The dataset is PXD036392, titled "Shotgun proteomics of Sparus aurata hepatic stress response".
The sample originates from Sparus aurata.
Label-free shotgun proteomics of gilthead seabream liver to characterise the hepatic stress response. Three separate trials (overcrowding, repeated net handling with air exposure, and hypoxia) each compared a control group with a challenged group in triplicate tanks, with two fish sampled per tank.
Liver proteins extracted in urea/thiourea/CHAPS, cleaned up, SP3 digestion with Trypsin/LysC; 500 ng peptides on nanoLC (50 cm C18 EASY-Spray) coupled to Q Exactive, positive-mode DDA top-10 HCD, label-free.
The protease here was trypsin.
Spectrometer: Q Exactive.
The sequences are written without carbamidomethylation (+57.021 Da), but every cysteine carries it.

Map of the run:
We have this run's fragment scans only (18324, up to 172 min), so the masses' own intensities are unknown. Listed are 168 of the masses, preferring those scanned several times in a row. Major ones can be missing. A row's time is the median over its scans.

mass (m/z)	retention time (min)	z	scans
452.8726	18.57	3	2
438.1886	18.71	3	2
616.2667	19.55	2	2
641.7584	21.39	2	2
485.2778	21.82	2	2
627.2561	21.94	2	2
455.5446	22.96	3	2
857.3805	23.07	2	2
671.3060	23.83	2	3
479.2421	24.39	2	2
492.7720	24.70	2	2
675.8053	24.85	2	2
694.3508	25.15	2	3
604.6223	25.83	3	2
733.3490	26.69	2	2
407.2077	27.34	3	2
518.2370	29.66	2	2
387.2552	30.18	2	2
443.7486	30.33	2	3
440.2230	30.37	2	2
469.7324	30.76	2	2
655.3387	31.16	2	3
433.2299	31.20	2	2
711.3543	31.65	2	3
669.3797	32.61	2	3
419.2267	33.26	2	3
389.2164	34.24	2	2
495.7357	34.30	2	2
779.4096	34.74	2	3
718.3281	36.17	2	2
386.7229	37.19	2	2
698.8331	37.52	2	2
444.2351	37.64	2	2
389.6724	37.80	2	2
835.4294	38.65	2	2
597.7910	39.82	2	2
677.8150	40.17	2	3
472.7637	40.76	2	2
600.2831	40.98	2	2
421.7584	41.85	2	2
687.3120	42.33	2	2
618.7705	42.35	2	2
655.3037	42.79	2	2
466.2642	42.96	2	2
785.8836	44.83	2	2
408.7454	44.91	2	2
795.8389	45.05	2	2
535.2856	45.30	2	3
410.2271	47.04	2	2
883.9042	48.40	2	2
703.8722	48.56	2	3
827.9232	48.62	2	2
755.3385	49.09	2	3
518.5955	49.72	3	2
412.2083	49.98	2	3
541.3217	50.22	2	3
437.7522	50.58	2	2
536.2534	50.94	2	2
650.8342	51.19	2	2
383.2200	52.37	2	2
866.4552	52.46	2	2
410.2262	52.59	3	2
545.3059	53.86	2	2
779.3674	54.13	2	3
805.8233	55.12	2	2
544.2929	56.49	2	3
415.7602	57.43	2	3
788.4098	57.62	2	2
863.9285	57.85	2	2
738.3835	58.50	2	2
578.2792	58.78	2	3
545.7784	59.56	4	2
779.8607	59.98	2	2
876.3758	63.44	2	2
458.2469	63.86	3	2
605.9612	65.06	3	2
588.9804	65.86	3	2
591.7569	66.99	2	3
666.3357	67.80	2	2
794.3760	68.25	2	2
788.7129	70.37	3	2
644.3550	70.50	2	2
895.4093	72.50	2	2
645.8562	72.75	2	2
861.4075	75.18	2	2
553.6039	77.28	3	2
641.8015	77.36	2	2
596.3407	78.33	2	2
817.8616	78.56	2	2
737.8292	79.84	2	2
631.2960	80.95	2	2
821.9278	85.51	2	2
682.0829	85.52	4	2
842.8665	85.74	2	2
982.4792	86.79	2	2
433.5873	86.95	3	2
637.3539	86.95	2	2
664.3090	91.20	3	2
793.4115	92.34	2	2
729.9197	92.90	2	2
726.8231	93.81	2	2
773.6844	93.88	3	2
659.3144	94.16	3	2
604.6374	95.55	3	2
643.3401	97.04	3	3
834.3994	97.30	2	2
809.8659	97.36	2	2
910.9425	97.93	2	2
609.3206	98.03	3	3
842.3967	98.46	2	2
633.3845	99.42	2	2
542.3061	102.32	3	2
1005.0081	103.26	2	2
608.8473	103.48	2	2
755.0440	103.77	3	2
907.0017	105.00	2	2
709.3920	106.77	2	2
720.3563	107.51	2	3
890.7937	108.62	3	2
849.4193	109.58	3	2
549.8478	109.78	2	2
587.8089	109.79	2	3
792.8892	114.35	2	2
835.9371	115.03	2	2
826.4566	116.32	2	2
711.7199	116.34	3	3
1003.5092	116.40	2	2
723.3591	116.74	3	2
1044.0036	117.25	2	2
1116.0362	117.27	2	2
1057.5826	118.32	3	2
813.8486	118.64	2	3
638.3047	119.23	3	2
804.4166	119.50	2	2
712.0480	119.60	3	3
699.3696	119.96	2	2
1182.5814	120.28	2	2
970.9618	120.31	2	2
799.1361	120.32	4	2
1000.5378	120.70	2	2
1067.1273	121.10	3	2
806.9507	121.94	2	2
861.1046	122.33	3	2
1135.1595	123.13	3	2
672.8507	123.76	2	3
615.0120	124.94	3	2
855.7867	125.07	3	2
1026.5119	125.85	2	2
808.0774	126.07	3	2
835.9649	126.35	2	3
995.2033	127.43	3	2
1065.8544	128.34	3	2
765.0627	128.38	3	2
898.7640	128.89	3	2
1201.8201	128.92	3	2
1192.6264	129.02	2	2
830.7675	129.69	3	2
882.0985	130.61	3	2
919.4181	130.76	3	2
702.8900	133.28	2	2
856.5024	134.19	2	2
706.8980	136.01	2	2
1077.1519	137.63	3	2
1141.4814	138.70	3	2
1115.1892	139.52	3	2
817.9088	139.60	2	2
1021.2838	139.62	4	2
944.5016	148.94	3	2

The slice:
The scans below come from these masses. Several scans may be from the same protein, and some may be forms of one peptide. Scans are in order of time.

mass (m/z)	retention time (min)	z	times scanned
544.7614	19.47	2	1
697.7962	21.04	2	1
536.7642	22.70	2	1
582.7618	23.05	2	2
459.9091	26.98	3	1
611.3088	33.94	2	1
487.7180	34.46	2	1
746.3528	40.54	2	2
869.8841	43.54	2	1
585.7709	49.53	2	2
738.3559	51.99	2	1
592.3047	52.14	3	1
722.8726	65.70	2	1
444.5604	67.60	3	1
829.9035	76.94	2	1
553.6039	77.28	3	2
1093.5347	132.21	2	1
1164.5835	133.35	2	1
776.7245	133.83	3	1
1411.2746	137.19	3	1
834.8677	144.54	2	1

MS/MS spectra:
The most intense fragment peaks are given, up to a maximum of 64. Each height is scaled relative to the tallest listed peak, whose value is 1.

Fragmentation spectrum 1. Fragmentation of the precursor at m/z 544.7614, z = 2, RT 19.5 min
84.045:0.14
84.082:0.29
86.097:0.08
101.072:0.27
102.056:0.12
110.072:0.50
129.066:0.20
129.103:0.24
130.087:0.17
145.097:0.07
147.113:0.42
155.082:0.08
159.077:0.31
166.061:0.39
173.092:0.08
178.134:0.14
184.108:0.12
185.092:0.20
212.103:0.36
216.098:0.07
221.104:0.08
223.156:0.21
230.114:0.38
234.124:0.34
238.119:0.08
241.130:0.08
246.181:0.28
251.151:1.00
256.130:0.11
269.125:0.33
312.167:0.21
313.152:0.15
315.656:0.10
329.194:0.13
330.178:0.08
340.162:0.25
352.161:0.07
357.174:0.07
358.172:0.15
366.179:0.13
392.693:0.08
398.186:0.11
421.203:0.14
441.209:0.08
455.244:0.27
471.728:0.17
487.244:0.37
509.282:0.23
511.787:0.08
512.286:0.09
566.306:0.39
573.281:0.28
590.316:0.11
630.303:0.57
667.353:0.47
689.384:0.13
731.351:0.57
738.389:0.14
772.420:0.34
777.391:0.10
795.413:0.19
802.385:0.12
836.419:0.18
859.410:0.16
Annotation:
a2: 101.072
b2: 129.066
b3-H2O: 212.103
b3: 230.114
internal TGP-H2O: 238.119
internal TGP: 256.130
b4-H2O: 269.125
y3-NH3: 312.167
y6(2+): 315.656
y3: 329.194
a5: 330.178
b5-H2O: 340.162
y7-H2O(2+): 357.174
b5: 358.172
y7(2+): 366.179
y8-H2O(2+): 392.693
y9-H2O(2+): 421.203
b6-H2O: 441.209
y10-H2O(2+): 471.728
y5-CH4SO: 509.282
y6-CH4SO: 566.306
y5: 573.281
y6: 630.303
y7-CH4SO: 667.353
y7: 731.351
y8-CH4SO: 738.389
y9-CH4SO: 795.413
y8: 802.385
y9: 859.410
Best candidate: GATGATGPM(+15.99)GPR - confident, 99%
Apparently also in the isolation window: LHM(+15.99)VTNEVK (2+), giving y1 147.113, y2 246.181, b2 251.151, b3 398.186, y5 590.316, y6 689.384, y7 836.419

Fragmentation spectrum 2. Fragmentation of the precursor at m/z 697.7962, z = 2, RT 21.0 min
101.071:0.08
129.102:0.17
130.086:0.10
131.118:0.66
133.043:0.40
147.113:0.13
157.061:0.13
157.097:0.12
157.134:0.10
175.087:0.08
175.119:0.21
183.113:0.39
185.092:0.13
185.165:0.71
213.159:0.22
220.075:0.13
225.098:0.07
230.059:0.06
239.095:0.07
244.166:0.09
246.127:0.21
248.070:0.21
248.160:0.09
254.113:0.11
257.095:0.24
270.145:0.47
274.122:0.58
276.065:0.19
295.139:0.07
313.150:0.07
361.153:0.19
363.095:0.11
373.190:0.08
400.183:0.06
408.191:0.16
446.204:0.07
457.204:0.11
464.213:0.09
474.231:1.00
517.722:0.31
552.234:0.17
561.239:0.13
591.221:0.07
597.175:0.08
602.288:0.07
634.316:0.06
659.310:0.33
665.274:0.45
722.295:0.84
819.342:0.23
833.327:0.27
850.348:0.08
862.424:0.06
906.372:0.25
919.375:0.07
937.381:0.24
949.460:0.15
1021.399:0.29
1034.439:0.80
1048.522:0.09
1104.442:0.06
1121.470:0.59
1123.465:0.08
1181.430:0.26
Annotation:
Q immonium: 101.071
y1-H2O: 129.102
y1-NH3: 130.086
C(cam) immonium: 133.043
y1: 147.113
a2: 246.127
y2: 248.160
b2: 274.122
internal PSQ-H2O: 295.139
internal PSQ: 313.150
b3: 361.153
internal SPSQ: 400.183
y3: 408.191
y9(2+): 517.722
y10-H2O(2+): 552.234
y10(2+): 561.239
y5: 665.274
y6: 722.295
y7-NH3: 833.327
y7: 850.348
y8-H2O: 919.375
y8: 937.381
y9: 1034.439
y10-NH3: 1104.442
y10: 1121.470
Best candidate: ICSPSQGPCCTK - confident, 99%

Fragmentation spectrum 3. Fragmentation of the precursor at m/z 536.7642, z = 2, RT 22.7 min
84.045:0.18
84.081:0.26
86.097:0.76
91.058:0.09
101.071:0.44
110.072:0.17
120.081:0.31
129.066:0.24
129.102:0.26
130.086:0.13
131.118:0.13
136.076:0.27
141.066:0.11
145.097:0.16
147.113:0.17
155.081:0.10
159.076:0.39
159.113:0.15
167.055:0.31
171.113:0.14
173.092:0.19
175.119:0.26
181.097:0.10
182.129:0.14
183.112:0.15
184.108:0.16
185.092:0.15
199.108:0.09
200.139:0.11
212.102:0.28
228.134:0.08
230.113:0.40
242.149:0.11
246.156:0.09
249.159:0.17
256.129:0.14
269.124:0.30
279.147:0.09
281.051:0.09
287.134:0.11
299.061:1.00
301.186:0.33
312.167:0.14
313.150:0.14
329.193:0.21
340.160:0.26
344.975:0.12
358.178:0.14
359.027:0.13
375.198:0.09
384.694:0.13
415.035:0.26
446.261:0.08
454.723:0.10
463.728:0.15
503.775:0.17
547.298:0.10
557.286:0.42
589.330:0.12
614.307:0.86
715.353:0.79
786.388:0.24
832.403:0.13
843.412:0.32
Against scan 1, the neutral mass is about 15.99 Da lighter. Shared peaks include that scan's b2, b3 and y3. Moved by the same mass: scan 1's y5 to 557.286, y6 to 614.307, y7 to 715.353, y8 to 786.388, y9 to 843.412.
Annotation:
a2: 101.071
b2: 129.066
y1: 175.119
b3-H2O: 212.102
b3: 230.113
internal TGP: 256.129
b4-H2O: 269.124
b4: 287.134
y3-NH3: 312.167
y3: 329.193
b5-H2O: 340.160
y8-H2O(2+): 384.694
y10-H2O(2+): 463.728
y5: 557.286
y6: 614.307
y7: 715.353
y8: 786.388
y9: 843.412
Best candidate: GATGATGPMGPR - confident, 99%

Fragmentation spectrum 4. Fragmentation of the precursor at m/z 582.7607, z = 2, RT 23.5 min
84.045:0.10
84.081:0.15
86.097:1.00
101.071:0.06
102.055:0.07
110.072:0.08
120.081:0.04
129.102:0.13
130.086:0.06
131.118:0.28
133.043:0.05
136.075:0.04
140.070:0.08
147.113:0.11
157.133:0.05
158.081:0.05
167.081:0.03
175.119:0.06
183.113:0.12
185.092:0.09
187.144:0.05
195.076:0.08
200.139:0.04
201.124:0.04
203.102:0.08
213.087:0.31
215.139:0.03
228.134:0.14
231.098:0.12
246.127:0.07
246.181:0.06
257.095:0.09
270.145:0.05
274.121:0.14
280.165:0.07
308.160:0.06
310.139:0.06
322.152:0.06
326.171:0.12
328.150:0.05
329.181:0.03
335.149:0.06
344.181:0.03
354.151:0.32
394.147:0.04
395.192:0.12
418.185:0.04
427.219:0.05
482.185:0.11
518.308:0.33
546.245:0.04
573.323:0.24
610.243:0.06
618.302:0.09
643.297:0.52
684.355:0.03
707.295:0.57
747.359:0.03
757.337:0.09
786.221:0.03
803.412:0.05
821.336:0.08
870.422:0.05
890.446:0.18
Annotation:
E-H2O immonium: 84.045
L/I immonium: 86.097
Q immonium: 101.071
a1: 102.055
C(cam) immonium: 133.043
y1: 175.119
a2: 203.102
b2-H2O: 213.087
b2: 231.098
y5-CH4SO(2+): 322.152
b3-H2O: 326.171
internal TLN: 329.181
y2: 335.149
b3: 344.181
y5(2+): 354.151
y3-CH4SO: 418.185
y3: 482.185
y4-CH4SO: 546.245
y4: 610.243
y5-CH4SO: 643.297
y5: 707.295
y6-CH4SO: 757.337
y6: 821.336
y7-CH4SO: 870.422
Best candidate: ETLNPQM(+15.99)CR - confident, 99%

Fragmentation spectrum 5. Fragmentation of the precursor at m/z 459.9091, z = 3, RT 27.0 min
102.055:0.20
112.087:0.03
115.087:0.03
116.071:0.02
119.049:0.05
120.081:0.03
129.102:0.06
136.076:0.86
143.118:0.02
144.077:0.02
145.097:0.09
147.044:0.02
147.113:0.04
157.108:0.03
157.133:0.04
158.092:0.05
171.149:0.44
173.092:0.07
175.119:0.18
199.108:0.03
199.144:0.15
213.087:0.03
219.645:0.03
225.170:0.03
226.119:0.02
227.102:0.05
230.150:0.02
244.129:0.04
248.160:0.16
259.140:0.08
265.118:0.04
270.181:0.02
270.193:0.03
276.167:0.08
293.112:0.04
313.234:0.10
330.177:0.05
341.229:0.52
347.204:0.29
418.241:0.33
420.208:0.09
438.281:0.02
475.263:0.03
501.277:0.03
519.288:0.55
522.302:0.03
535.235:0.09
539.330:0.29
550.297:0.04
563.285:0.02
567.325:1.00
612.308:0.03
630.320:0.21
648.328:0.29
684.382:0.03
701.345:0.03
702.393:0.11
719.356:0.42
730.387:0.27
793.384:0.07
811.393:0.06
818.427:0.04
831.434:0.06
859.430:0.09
Annotation:
E immonium: 102.055
R-NH3 immonium: 112.087
Y immonium: 136.076
internal TA-CO: 145.097
y1-H2O: 157.108
y1-NH3: 158.092
internal TA: 173.092
y1: 175.119
internal PE-CO: 199.108
b4(2+): 219.645
internal TAA-H2O: 226.119
internal PE: 227.102
internal TAA: 244.129
y2-NH3: 259.140
internal EY-CO: 265.118
b2: 270.193
y2: 276.167
internal EY: 293.112
a3: 313.234
y3-NH3: 330.177
b3: 341.229
y3: 347.204
y4: 418.241
b4: 438.281
y5-H2O: 501.277
y5: 519.288
a5: 539.330
b5-NH3: 550.297
b5: 567.325
y6-H2O: 630.320
y6: 648.328
a6: 702.393
b6: 730.387
y7-H2O: 793.384
y7: 811.393
a7: 831.434
b7: 859.430
Best candidate: RLAPEYETAATR - confident, 99%

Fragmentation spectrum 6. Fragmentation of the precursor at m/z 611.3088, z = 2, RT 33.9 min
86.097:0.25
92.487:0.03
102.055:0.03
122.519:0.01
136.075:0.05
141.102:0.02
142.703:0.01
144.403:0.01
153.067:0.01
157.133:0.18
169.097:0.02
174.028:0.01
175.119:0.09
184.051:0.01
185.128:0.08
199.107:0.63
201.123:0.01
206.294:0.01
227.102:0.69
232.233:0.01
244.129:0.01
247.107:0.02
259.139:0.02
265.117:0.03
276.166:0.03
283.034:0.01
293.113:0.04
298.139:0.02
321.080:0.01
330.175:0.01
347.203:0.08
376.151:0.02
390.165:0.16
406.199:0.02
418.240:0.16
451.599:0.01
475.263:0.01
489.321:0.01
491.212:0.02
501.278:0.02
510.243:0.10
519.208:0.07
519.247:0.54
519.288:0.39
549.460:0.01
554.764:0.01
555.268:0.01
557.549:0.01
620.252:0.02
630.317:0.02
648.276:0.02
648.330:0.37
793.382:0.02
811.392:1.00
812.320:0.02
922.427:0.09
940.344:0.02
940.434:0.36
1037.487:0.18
Compared with scan 5, the neutral mass is about 156.10 Da lighter. The peaks in common include scan 5's y1, y2, y3, y4, y5, y6 and y7. Moved by the same mass: scan 5's b3 to 185.128 (b2 here).
Annotation:
L/I immonium: 86.097
E immonium: 102.055
Y immonium: 136.075
internal AP-CO: 141.102
a2: 157.133
internal AP: 169.097
y1: 175.119
b2: 185.128
internal PE-CO: 199.107
internal PE: 227.102
internal TAA: 244.129
y2-NH3: 259.139
internal EY-CO: 265.117
y2: 276.166
internal EY: 293.113
internal APE: 298.139
y3-NH3: 330.175
y3: 347.203
internal PEY: 390.165
y7(2+): 406.199
y4: 418.240
y5-H2O: 501.278
y9-H2O(2+): 510.243
internal PEYE: 519.208
y9(2+): 519.247
y5: 519.288
y10(2+): 554.764
y10(2+)+i: 555.268
internal PEYET: 620.252
y6-H2O: 630.317
y6: 648.330
y7-H2O: 793.382
y7: 811.392
y8-H2O: 922.427
y8: 940.434
y9: 1037.487
Best candidate: LAPEYETAATR - confident, 99%

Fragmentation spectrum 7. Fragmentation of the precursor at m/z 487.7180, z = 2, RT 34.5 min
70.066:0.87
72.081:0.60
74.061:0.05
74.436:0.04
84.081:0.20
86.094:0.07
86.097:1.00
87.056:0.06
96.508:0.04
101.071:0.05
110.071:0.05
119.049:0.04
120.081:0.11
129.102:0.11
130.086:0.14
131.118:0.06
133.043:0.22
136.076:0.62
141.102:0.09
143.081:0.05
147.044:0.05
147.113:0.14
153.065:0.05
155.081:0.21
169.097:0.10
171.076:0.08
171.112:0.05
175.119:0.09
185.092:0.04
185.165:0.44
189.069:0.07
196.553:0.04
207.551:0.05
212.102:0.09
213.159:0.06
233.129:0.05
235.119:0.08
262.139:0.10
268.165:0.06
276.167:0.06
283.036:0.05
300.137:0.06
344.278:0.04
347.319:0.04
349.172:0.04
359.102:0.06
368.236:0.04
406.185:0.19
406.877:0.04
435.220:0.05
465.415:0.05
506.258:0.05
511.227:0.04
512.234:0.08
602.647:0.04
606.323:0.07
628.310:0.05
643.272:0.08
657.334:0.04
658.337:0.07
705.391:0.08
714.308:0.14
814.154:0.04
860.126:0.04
Annotation:
P immonium: 70.066
K-NH3 immonium: 84.081
y1-H2O: 129.102
y1-NH3: 130.086
Y immonium: 136.076
y1: 147.113
a2: 233.129
y2: 262.139
internal PAM: 300.137
y3: 349.172
y7(2+): 406.185
y4: 512.234
y5: 643.272
y6: 714.308
Best candidate: YPAMYSDK - confident, 99%

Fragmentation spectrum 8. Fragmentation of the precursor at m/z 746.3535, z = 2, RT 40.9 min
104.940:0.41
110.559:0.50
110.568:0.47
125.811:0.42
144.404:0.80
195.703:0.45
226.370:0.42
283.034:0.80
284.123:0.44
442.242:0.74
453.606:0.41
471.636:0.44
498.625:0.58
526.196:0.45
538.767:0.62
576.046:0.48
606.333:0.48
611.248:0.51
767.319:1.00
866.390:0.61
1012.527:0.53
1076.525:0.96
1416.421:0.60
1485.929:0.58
Annotation:
b3-H2O: 284.123
y9(2+): 538.767
y6: 767.319
y7: 866.390
y9-CH4SO: 1012.527
y9: 1076.525
Best candidate: EATNPLVM(+15.99)QEESK - probable, 90%

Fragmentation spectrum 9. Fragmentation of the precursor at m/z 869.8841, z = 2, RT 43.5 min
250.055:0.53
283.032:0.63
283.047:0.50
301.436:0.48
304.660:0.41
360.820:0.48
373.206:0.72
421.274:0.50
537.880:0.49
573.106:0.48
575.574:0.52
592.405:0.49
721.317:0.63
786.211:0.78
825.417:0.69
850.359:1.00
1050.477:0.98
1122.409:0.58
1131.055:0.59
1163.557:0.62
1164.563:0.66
Annotation:
y3: 373.206
y6: 721.317
y7: 850.359
y9: 1050.477
y10: 1163.557
y10+i: 1164.563
Best candidate: AGGTCELTVETCSPEK - probable, 90%

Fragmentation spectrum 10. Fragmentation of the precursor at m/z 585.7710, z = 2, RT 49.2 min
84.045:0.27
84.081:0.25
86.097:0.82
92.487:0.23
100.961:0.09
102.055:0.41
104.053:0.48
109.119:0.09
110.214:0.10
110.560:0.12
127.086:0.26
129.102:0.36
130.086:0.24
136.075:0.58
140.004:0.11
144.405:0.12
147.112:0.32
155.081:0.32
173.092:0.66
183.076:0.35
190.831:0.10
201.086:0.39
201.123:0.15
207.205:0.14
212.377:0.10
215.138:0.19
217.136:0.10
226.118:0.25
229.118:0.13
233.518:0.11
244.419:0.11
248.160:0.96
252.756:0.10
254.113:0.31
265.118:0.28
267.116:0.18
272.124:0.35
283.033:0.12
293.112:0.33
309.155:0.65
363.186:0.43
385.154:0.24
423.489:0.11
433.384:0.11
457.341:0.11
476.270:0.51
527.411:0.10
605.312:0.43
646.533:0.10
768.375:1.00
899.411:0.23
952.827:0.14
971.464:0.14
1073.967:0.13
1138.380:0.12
Annotation:
E-H2O immonium: 84.045
K-NH3 immonium: 84.081
L/I immonium: 86.097
a1: 102.055
M immonium: 104.053
y1-H2O: 129.102
y1-NH3: 130.086
Y immonium: 136.075
y1: 147.112
a2: 173.092
b2-H2O: 183.076
b2: 201.086
internal ID-CO: 201.123
internal ID: 229.118
y2: 248.160
b3-H2O: 254.113
internal YE-CO: 265.118
b3: 272.124
internal YE: 293.112
y3: 363.186
b4-H2O: 385.154
y4: 476.270
y5: 605.312
y6: 768.375
y7: 899.411
Best candidate: EAAMYEIDTK - confident, 99%

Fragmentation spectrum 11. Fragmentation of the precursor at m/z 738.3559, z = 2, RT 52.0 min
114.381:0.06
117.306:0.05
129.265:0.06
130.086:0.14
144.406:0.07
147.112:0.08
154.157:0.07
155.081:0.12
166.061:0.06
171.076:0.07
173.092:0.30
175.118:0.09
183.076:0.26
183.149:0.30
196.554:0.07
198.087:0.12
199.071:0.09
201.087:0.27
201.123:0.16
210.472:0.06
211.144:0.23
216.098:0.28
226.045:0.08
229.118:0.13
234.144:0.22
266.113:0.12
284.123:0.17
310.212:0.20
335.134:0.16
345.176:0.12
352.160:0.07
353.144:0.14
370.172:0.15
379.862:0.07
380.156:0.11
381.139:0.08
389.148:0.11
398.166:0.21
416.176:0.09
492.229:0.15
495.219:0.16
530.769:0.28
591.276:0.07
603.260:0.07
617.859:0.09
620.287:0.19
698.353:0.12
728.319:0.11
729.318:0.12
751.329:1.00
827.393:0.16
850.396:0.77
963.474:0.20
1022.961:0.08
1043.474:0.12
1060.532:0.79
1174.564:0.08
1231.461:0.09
Against scan 8, the neutral mass is about 16.00 Da lighter. Moved by the same mass, divided by the ion's charge: that scan's y6 to 751.329, y7 to 850.396, y9 to 1060.532, y9(2+) to 530.769.
Annotation:
y1-NH3: 130.086
y1: 147.112
a2: 173.092
b2-H2O: 183.076
internal PL-CO: 183.149
internal TN-H2O: 198.087
b2: 201.087
internal PL: 211.144
internal TN: 216.098
y2: 234.144
b3-H2O: 284.123
internal PLV: 310.212
y3-H2O: 345.176
internal MQE: 389.148
b4-H2O: 398.166
b4: 416.176
y4: 492.229
b5-H2O: 495.219
y9(2+): 530.769
y5-NH3: 603.260
y5: 620.287
internal PLVMQE: 698.353
y6: 751.329
y7: 850.396
y8: 963.474
y9: 1060.532
y10: 1174.564
Best candidate: EATNPLVMQEESK - confident, 99%

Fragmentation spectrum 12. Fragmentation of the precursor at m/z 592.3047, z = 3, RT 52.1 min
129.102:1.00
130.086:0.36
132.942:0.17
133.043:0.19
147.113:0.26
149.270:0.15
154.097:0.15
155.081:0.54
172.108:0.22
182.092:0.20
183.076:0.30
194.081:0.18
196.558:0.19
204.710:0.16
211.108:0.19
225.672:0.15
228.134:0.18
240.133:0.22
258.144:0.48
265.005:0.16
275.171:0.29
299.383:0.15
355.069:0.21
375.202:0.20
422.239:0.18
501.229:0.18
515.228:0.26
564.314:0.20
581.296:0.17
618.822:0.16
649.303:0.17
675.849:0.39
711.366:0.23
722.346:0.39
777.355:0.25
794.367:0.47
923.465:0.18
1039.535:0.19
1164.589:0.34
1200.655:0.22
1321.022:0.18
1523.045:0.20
Annotation:
y1-H2O: 129.102
y1-NH3: 130.086
y1: 147.113
internal GP: 155.081
a2: 172.108
b2-H2O: 182.092
b2-NH3: 183.076
y2-NH3: 258.144
y2: 275.171
y3: 422.239
y5: 564.314
y12(2+): 675.849
y13(2+): 711.366
b8-H2O: 722.346
y7: 794.367
y10: 1164.589
Best candidate: QAGPASVELKDDAAFQK - confident, 99%

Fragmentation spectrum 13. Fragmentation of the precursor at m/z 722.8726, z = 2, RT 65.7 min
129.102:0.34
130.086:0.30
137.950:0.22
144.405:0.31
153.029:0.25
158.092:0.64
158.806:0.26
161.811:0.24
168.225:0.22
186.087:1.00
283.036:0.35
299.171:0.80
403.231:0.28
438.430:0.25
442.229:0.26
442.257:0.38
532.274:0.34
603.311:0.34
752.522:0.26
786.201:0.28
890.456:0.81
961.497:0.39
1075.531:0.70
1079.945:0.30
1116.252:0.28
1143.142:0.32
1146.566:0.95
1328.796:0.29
Annotation:
a2: 158.092
b2: 186.087
b3: 299.171
y3: 403.231
y4: 532.274
y5: 603.311
y8: 890.456
y9: 961.497
y10: 1075.531
y11: 1146.566
Best candidate: NAIANASSLAEVER - confident, 99%

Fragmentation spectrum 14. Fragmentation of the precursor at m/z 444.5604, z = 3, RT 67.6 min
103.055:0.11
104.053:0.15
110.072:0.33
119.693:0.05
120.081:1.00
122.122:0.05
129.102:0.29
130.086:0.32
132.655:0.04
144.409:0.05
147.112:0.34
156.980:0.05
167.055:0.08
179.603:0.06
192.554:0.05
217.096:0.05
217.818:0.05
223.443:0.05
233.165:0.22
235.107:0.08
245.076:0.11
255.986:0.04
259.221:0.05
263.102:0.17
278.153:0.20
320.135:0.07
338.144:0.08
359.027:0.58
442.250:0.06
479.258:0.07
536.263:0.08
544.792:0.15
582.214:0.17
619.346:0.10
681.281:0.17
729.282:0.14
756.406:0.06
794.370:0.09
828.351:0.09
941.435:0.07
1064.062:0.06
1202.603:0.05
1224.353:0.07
Annotation:
M immonium: 104.053
H immonium: 110.072
F immonium: 120.081
y1-H2O: 129.102
y1-NH3: 130.086
y1: 147.112
a2: 233.165
internal FD-CO: 235.107
internal DE: 245.076
internal FD: 263.102
y2: 278.153
internal EAH-H2O: 320.135
internal EAH: 338.144
internal HEVI: 479.258
y9(2+): 536.263
y5: 619.346
y6: 756.406
b8: 941.435
Best candidate: LFDEAHEVIMK - confident, 99%

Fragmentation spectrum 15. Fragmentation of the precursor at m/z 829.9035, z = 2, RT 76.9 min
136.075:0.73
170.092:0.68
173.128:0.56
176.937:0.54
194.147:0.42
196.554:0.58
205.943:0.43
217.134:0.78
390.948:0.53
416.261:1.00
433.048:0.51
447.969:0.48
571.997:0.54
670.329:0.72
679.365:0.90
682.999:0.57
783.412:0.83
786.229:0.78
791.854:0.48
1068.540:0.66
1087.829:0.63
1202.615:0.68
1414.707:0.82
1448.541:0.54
Annotation:
y5: 670.329
y6: 783.412
y9: 1068.540
Best candidate: NMPFTDAVIHETQR - possible, 60%; alternatively another sequence or form - possible, 40%

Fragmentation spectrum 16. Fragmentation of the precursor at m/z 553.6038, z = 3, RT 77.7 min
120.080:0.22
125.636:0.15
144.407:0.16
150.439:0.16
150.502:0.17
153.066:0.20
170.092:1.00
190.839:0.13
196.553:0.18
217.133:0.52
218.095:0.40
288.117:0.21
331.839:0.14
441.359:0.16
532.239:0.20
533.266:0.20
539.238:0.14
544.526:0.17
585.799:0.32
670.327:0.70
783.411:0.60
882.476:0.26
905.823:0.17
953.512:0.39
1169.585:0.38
Annotation:
F immonium: 120.080
a2: 218.095
internal TDA: 288.117
internal PFTDA: 532.239
y4: 533.266
y5: 670.327
y6: 783.411
y7: 882.476
y8: 953.512
y10: 1169.585
Best candidate: NMPFTDAVIHETQR - probable, 90%

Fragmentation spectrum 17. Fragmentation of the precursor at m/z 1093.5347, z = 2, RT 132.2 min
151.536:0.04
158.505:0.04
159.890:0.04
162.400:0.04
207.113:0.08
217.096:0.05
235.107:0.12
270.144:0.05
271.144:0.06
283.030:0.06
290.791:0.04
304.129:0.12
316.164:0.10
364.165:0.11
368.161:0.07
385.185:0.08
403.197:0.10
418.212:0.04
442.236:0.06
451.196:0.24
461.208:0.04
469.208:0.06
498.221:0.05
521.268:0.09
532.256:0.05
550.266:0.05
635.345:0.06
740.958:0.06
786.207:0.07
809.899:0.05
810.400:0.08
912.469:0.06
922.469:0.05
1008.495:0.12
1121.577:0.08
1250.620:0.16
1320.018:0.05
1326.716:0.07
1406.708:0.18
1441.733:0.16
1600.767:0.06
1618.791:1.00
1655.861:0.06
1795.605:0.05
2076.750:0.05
Annotation:
a2: 207.113
b2-H2O: 217.096
b2: 235.107
b3-H2O: 364.165
b4-H2O: 451.196
b4: 469.208
internal PDGVE: 498.221
y5: 521.268
b5-H2O: 550.266
y16(2+): 809.899
y16(2+)+i: 810.400
y10: 1008.495
y11: 1121.577
y12: 1250.620
y14: 1406.708
y16-H2O: 1600.767
y16: 1618.791
Best candidate: FSFSVPDGVELSTEGISGTTR - probable, 90%

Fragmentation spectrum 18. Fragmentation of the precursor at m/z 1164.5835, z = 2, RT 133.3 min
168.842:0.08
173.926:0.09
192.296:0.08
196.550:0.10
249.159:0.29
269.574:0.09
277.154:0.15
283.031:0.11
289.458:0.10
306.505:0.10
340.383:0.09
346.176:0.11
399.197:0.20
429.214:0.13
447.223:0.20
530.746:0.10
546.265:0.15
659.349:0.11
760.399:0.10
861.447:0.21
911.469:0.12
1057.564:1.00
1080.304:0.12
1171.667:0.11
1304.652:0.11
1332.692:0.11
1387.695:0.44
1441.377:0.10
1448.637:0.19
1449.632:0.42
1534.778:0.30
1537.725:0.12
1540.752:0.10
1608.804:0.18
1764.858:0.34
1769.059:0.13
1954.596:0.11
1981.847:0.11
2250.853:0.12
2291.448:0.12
Annotation:
a2: 249.159
b2: 277.154
b3-H2O: 346.176
y3: 399.197
b4-H2O: 447.223
y4: 546.265
y5: 659.349
y6: 760.399
y7: 861.447
y9: 1057.564
y12: 1387.695
y13: 1534.778
y15: 1764.858
Best candidate: YISTVTEFGCIPVTTLFHDK - confident, 99%

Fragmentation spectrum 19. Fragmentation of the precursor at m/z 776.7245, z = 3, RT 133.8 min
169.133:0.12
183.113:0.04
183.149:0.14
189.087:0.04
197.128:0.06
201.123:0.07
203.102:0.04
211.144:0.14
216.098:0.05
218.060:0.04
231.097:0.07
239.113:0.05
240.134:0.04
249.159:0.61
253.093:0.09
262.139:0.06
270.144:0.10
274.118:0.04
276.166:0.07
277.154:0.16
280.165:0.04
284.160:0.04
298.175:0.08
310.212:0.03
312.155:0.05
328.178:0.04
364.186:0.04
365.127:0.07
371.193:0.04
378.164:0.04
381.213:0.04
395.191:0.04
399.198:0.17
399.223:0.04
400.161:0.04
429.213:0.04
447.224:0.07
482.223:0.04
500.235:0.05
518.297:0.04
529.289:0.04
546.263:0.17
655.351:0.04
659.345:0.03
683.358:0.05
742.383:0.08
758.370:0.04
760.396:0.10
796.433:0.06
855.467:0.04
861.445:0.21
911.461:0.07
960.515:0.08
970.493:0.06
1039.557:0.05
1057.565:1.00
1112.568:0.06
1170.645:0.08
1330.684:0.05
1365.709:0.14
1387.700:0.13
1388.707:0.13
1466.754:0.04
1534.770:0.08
Same neutral mass as scan 18, in a different charge state and at about the same time. The peaks in common include that scan's y3, y4, y5, y6, y7, y9, y12 and y13.
Annotation:
internal PV-CO: 169.133
internal IS-H2O: 183.113
internal IP-CO: 183.149
internal ST: 189.087
internal PV: 197.128
internal IS: 201.123
internal TT: 203.102
internal IP: 211.144
internal GC: 218.060
internal TE: 231.097
a2: 249.159
internal HD: 253.093
y2: 262.139
b2: 277.154
internal PVT-H2O: 280.165
internal PVT: 298.175
internal IPV: 310.212
b3: 364.186
internal FGC: 365.127
internal TEF: 378.164
y3: 399.198
internal PVTT: 399.223
internal FHD: 400.161
b4-H2O: 447.224
y9(2+): 529.289
y4: 546.263
y5: 659.345
y6-H2O: 742.383
y6: 760.396
y7: 861.445
y8: 960.515
y9-H2O: 1039.557
y9: 1057.565
y10: 1170.645
y11: 1330.684
y12: 1387.700
y12+i: 1388.707
y13: 1534.770
Best candidate: YISTVTEFGCIPVTTLFHDK - confident, 99%

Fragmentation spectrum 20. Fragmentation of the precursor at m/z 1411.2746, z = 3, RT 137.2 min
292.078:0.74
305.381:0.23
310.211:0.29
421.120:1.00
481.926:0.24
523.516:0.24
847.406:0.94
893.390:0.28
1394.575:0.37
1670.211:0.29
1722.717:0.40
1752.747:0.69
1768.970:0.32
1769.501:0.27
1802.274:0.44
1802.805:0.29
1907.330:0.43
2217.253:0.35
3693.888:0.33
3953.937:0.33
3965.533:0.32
Annotation:
b2: 292.078
internal PIV: 310.211
b3: 421.120
y8: 847.406
b7: 893.390
y13: 1394.575
y32(2+): 1670.211
y17: 1722.717
Best candidate: CMEPIVYGSVLDNSMFCAGHLQGGVDSCQGDSGGPLTCR - possible, 60%; alternatively another sequence or form - possible, 40%

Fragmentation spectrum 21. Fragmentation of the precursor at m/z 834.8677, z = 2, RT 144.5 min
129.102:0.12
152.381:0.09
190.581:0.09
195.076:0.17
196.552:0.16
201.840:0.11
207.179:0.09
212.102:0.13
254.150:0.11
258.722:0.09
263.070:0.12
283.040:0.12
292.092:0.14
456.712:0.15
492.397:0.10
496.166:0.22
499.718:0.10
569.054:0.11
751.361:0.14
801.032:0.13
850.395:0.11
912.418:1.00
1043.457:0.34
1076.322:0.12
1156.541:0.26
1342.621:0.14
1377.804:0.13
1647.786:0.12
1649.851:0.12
Annotation:
b2-NH3: 195.076
b2: 212.102
y6(2+): 456.712
b5-NH3: 496.166
y6: 912.418
y7: 1043.457
y8: 1156.541
Best candidate: NPDGELMPWCFFR - probable, 90%

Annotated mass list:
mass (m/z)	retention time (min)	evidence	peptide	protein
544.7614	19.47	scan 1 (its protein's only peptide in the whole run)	GATGATGPM(+15.99)GPR	COL10A1 (rests on one peptide)
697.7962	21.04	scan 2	ICSPSQGPCCTK	adam10a
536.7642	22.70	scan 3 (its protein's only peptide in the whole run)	GATGATGPMGPR	COL10A1 (rests on one peptide)
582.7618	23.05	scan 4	ETLNPQM(+15.99)CR	Uncharacterized protein (A0A671X3S2)
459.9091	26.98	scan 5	RLAPEYETAATR	PDIA3
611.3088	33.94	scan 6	LAPEYETAATR	PDIA3
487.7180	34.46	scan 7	YPAMYSDK	mgst3b
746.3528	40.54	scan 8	EATNPLVM(+15.99)QEESK	PDIA3
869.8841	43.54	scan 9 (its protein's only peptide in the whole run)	AGGTCELTVETCSPEK	ly97.3 (rests on one peptide)
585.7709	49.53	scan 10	EAAMYEIDTK	Ependymin-2-like (A0A671U347)
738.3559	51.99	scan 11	EATNPLVMQEESK	PDIA3
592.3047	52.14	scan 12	QAGPASVELKDDAAFQK	PDIA3
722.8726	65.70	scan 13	NAIANASSLAEVER	SNRPA1
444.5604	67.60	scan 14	LFDEAHEVIMK	gstt1a
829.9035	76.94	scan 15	NMPFTDAVIHETQR (uncertain)	Uncharacterized protein (A0A671X3S2), if the peptide is right
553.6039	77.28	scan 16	NMPFTDAVIHETQR	Uncharacterized protein (A0A671X3S2)
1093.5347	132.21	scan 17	FSFSVPDGVELSTEGISGTTR	Cytochrome P450, family 2, subfamily N, polypeptide 13 (A0A671VYZ4)
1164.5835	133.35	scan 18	YISTVTEFGCIPVTTLFHDK	Ependymin-2-like (A0A671U347)
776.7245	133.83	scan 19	YISTVTEFGCIPVTTLFHDK	Ependymin-2-like (A0A671U347)
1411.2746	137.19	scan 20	CMEPIVYGSVLDNSMFCAGHLQGGVDSCQGDSGGPLTCR (uncertain)	trypsin (A0A671WY39), if the peptide is right
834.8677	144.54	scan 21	NPDGELMPWCFFR	trypsin (A0A671WY39)

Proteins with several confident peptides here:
- Scans 4 and 16: 2 peptides of Uncharacterized protein (LOC115574503, A0A671X3S2). These scans cover residues 267-275 and 359-372 of its 507 residues. Scan 15 may belong here too.
- Scans 5, 6, 8, 11 and 12: 4 peptides of Protein disulfide-isomerase (PDIA3, A0A671XUZ4). These scans cover residues 55-66, 124-140 and 476-488 of its 504 residues.
- Scans 10, 18 and 19: 2 peptides of Ependymin-2-like (LOC115590600, A0A671U347). These scans cover residues 79-88 and 142-161 of its 213 residues.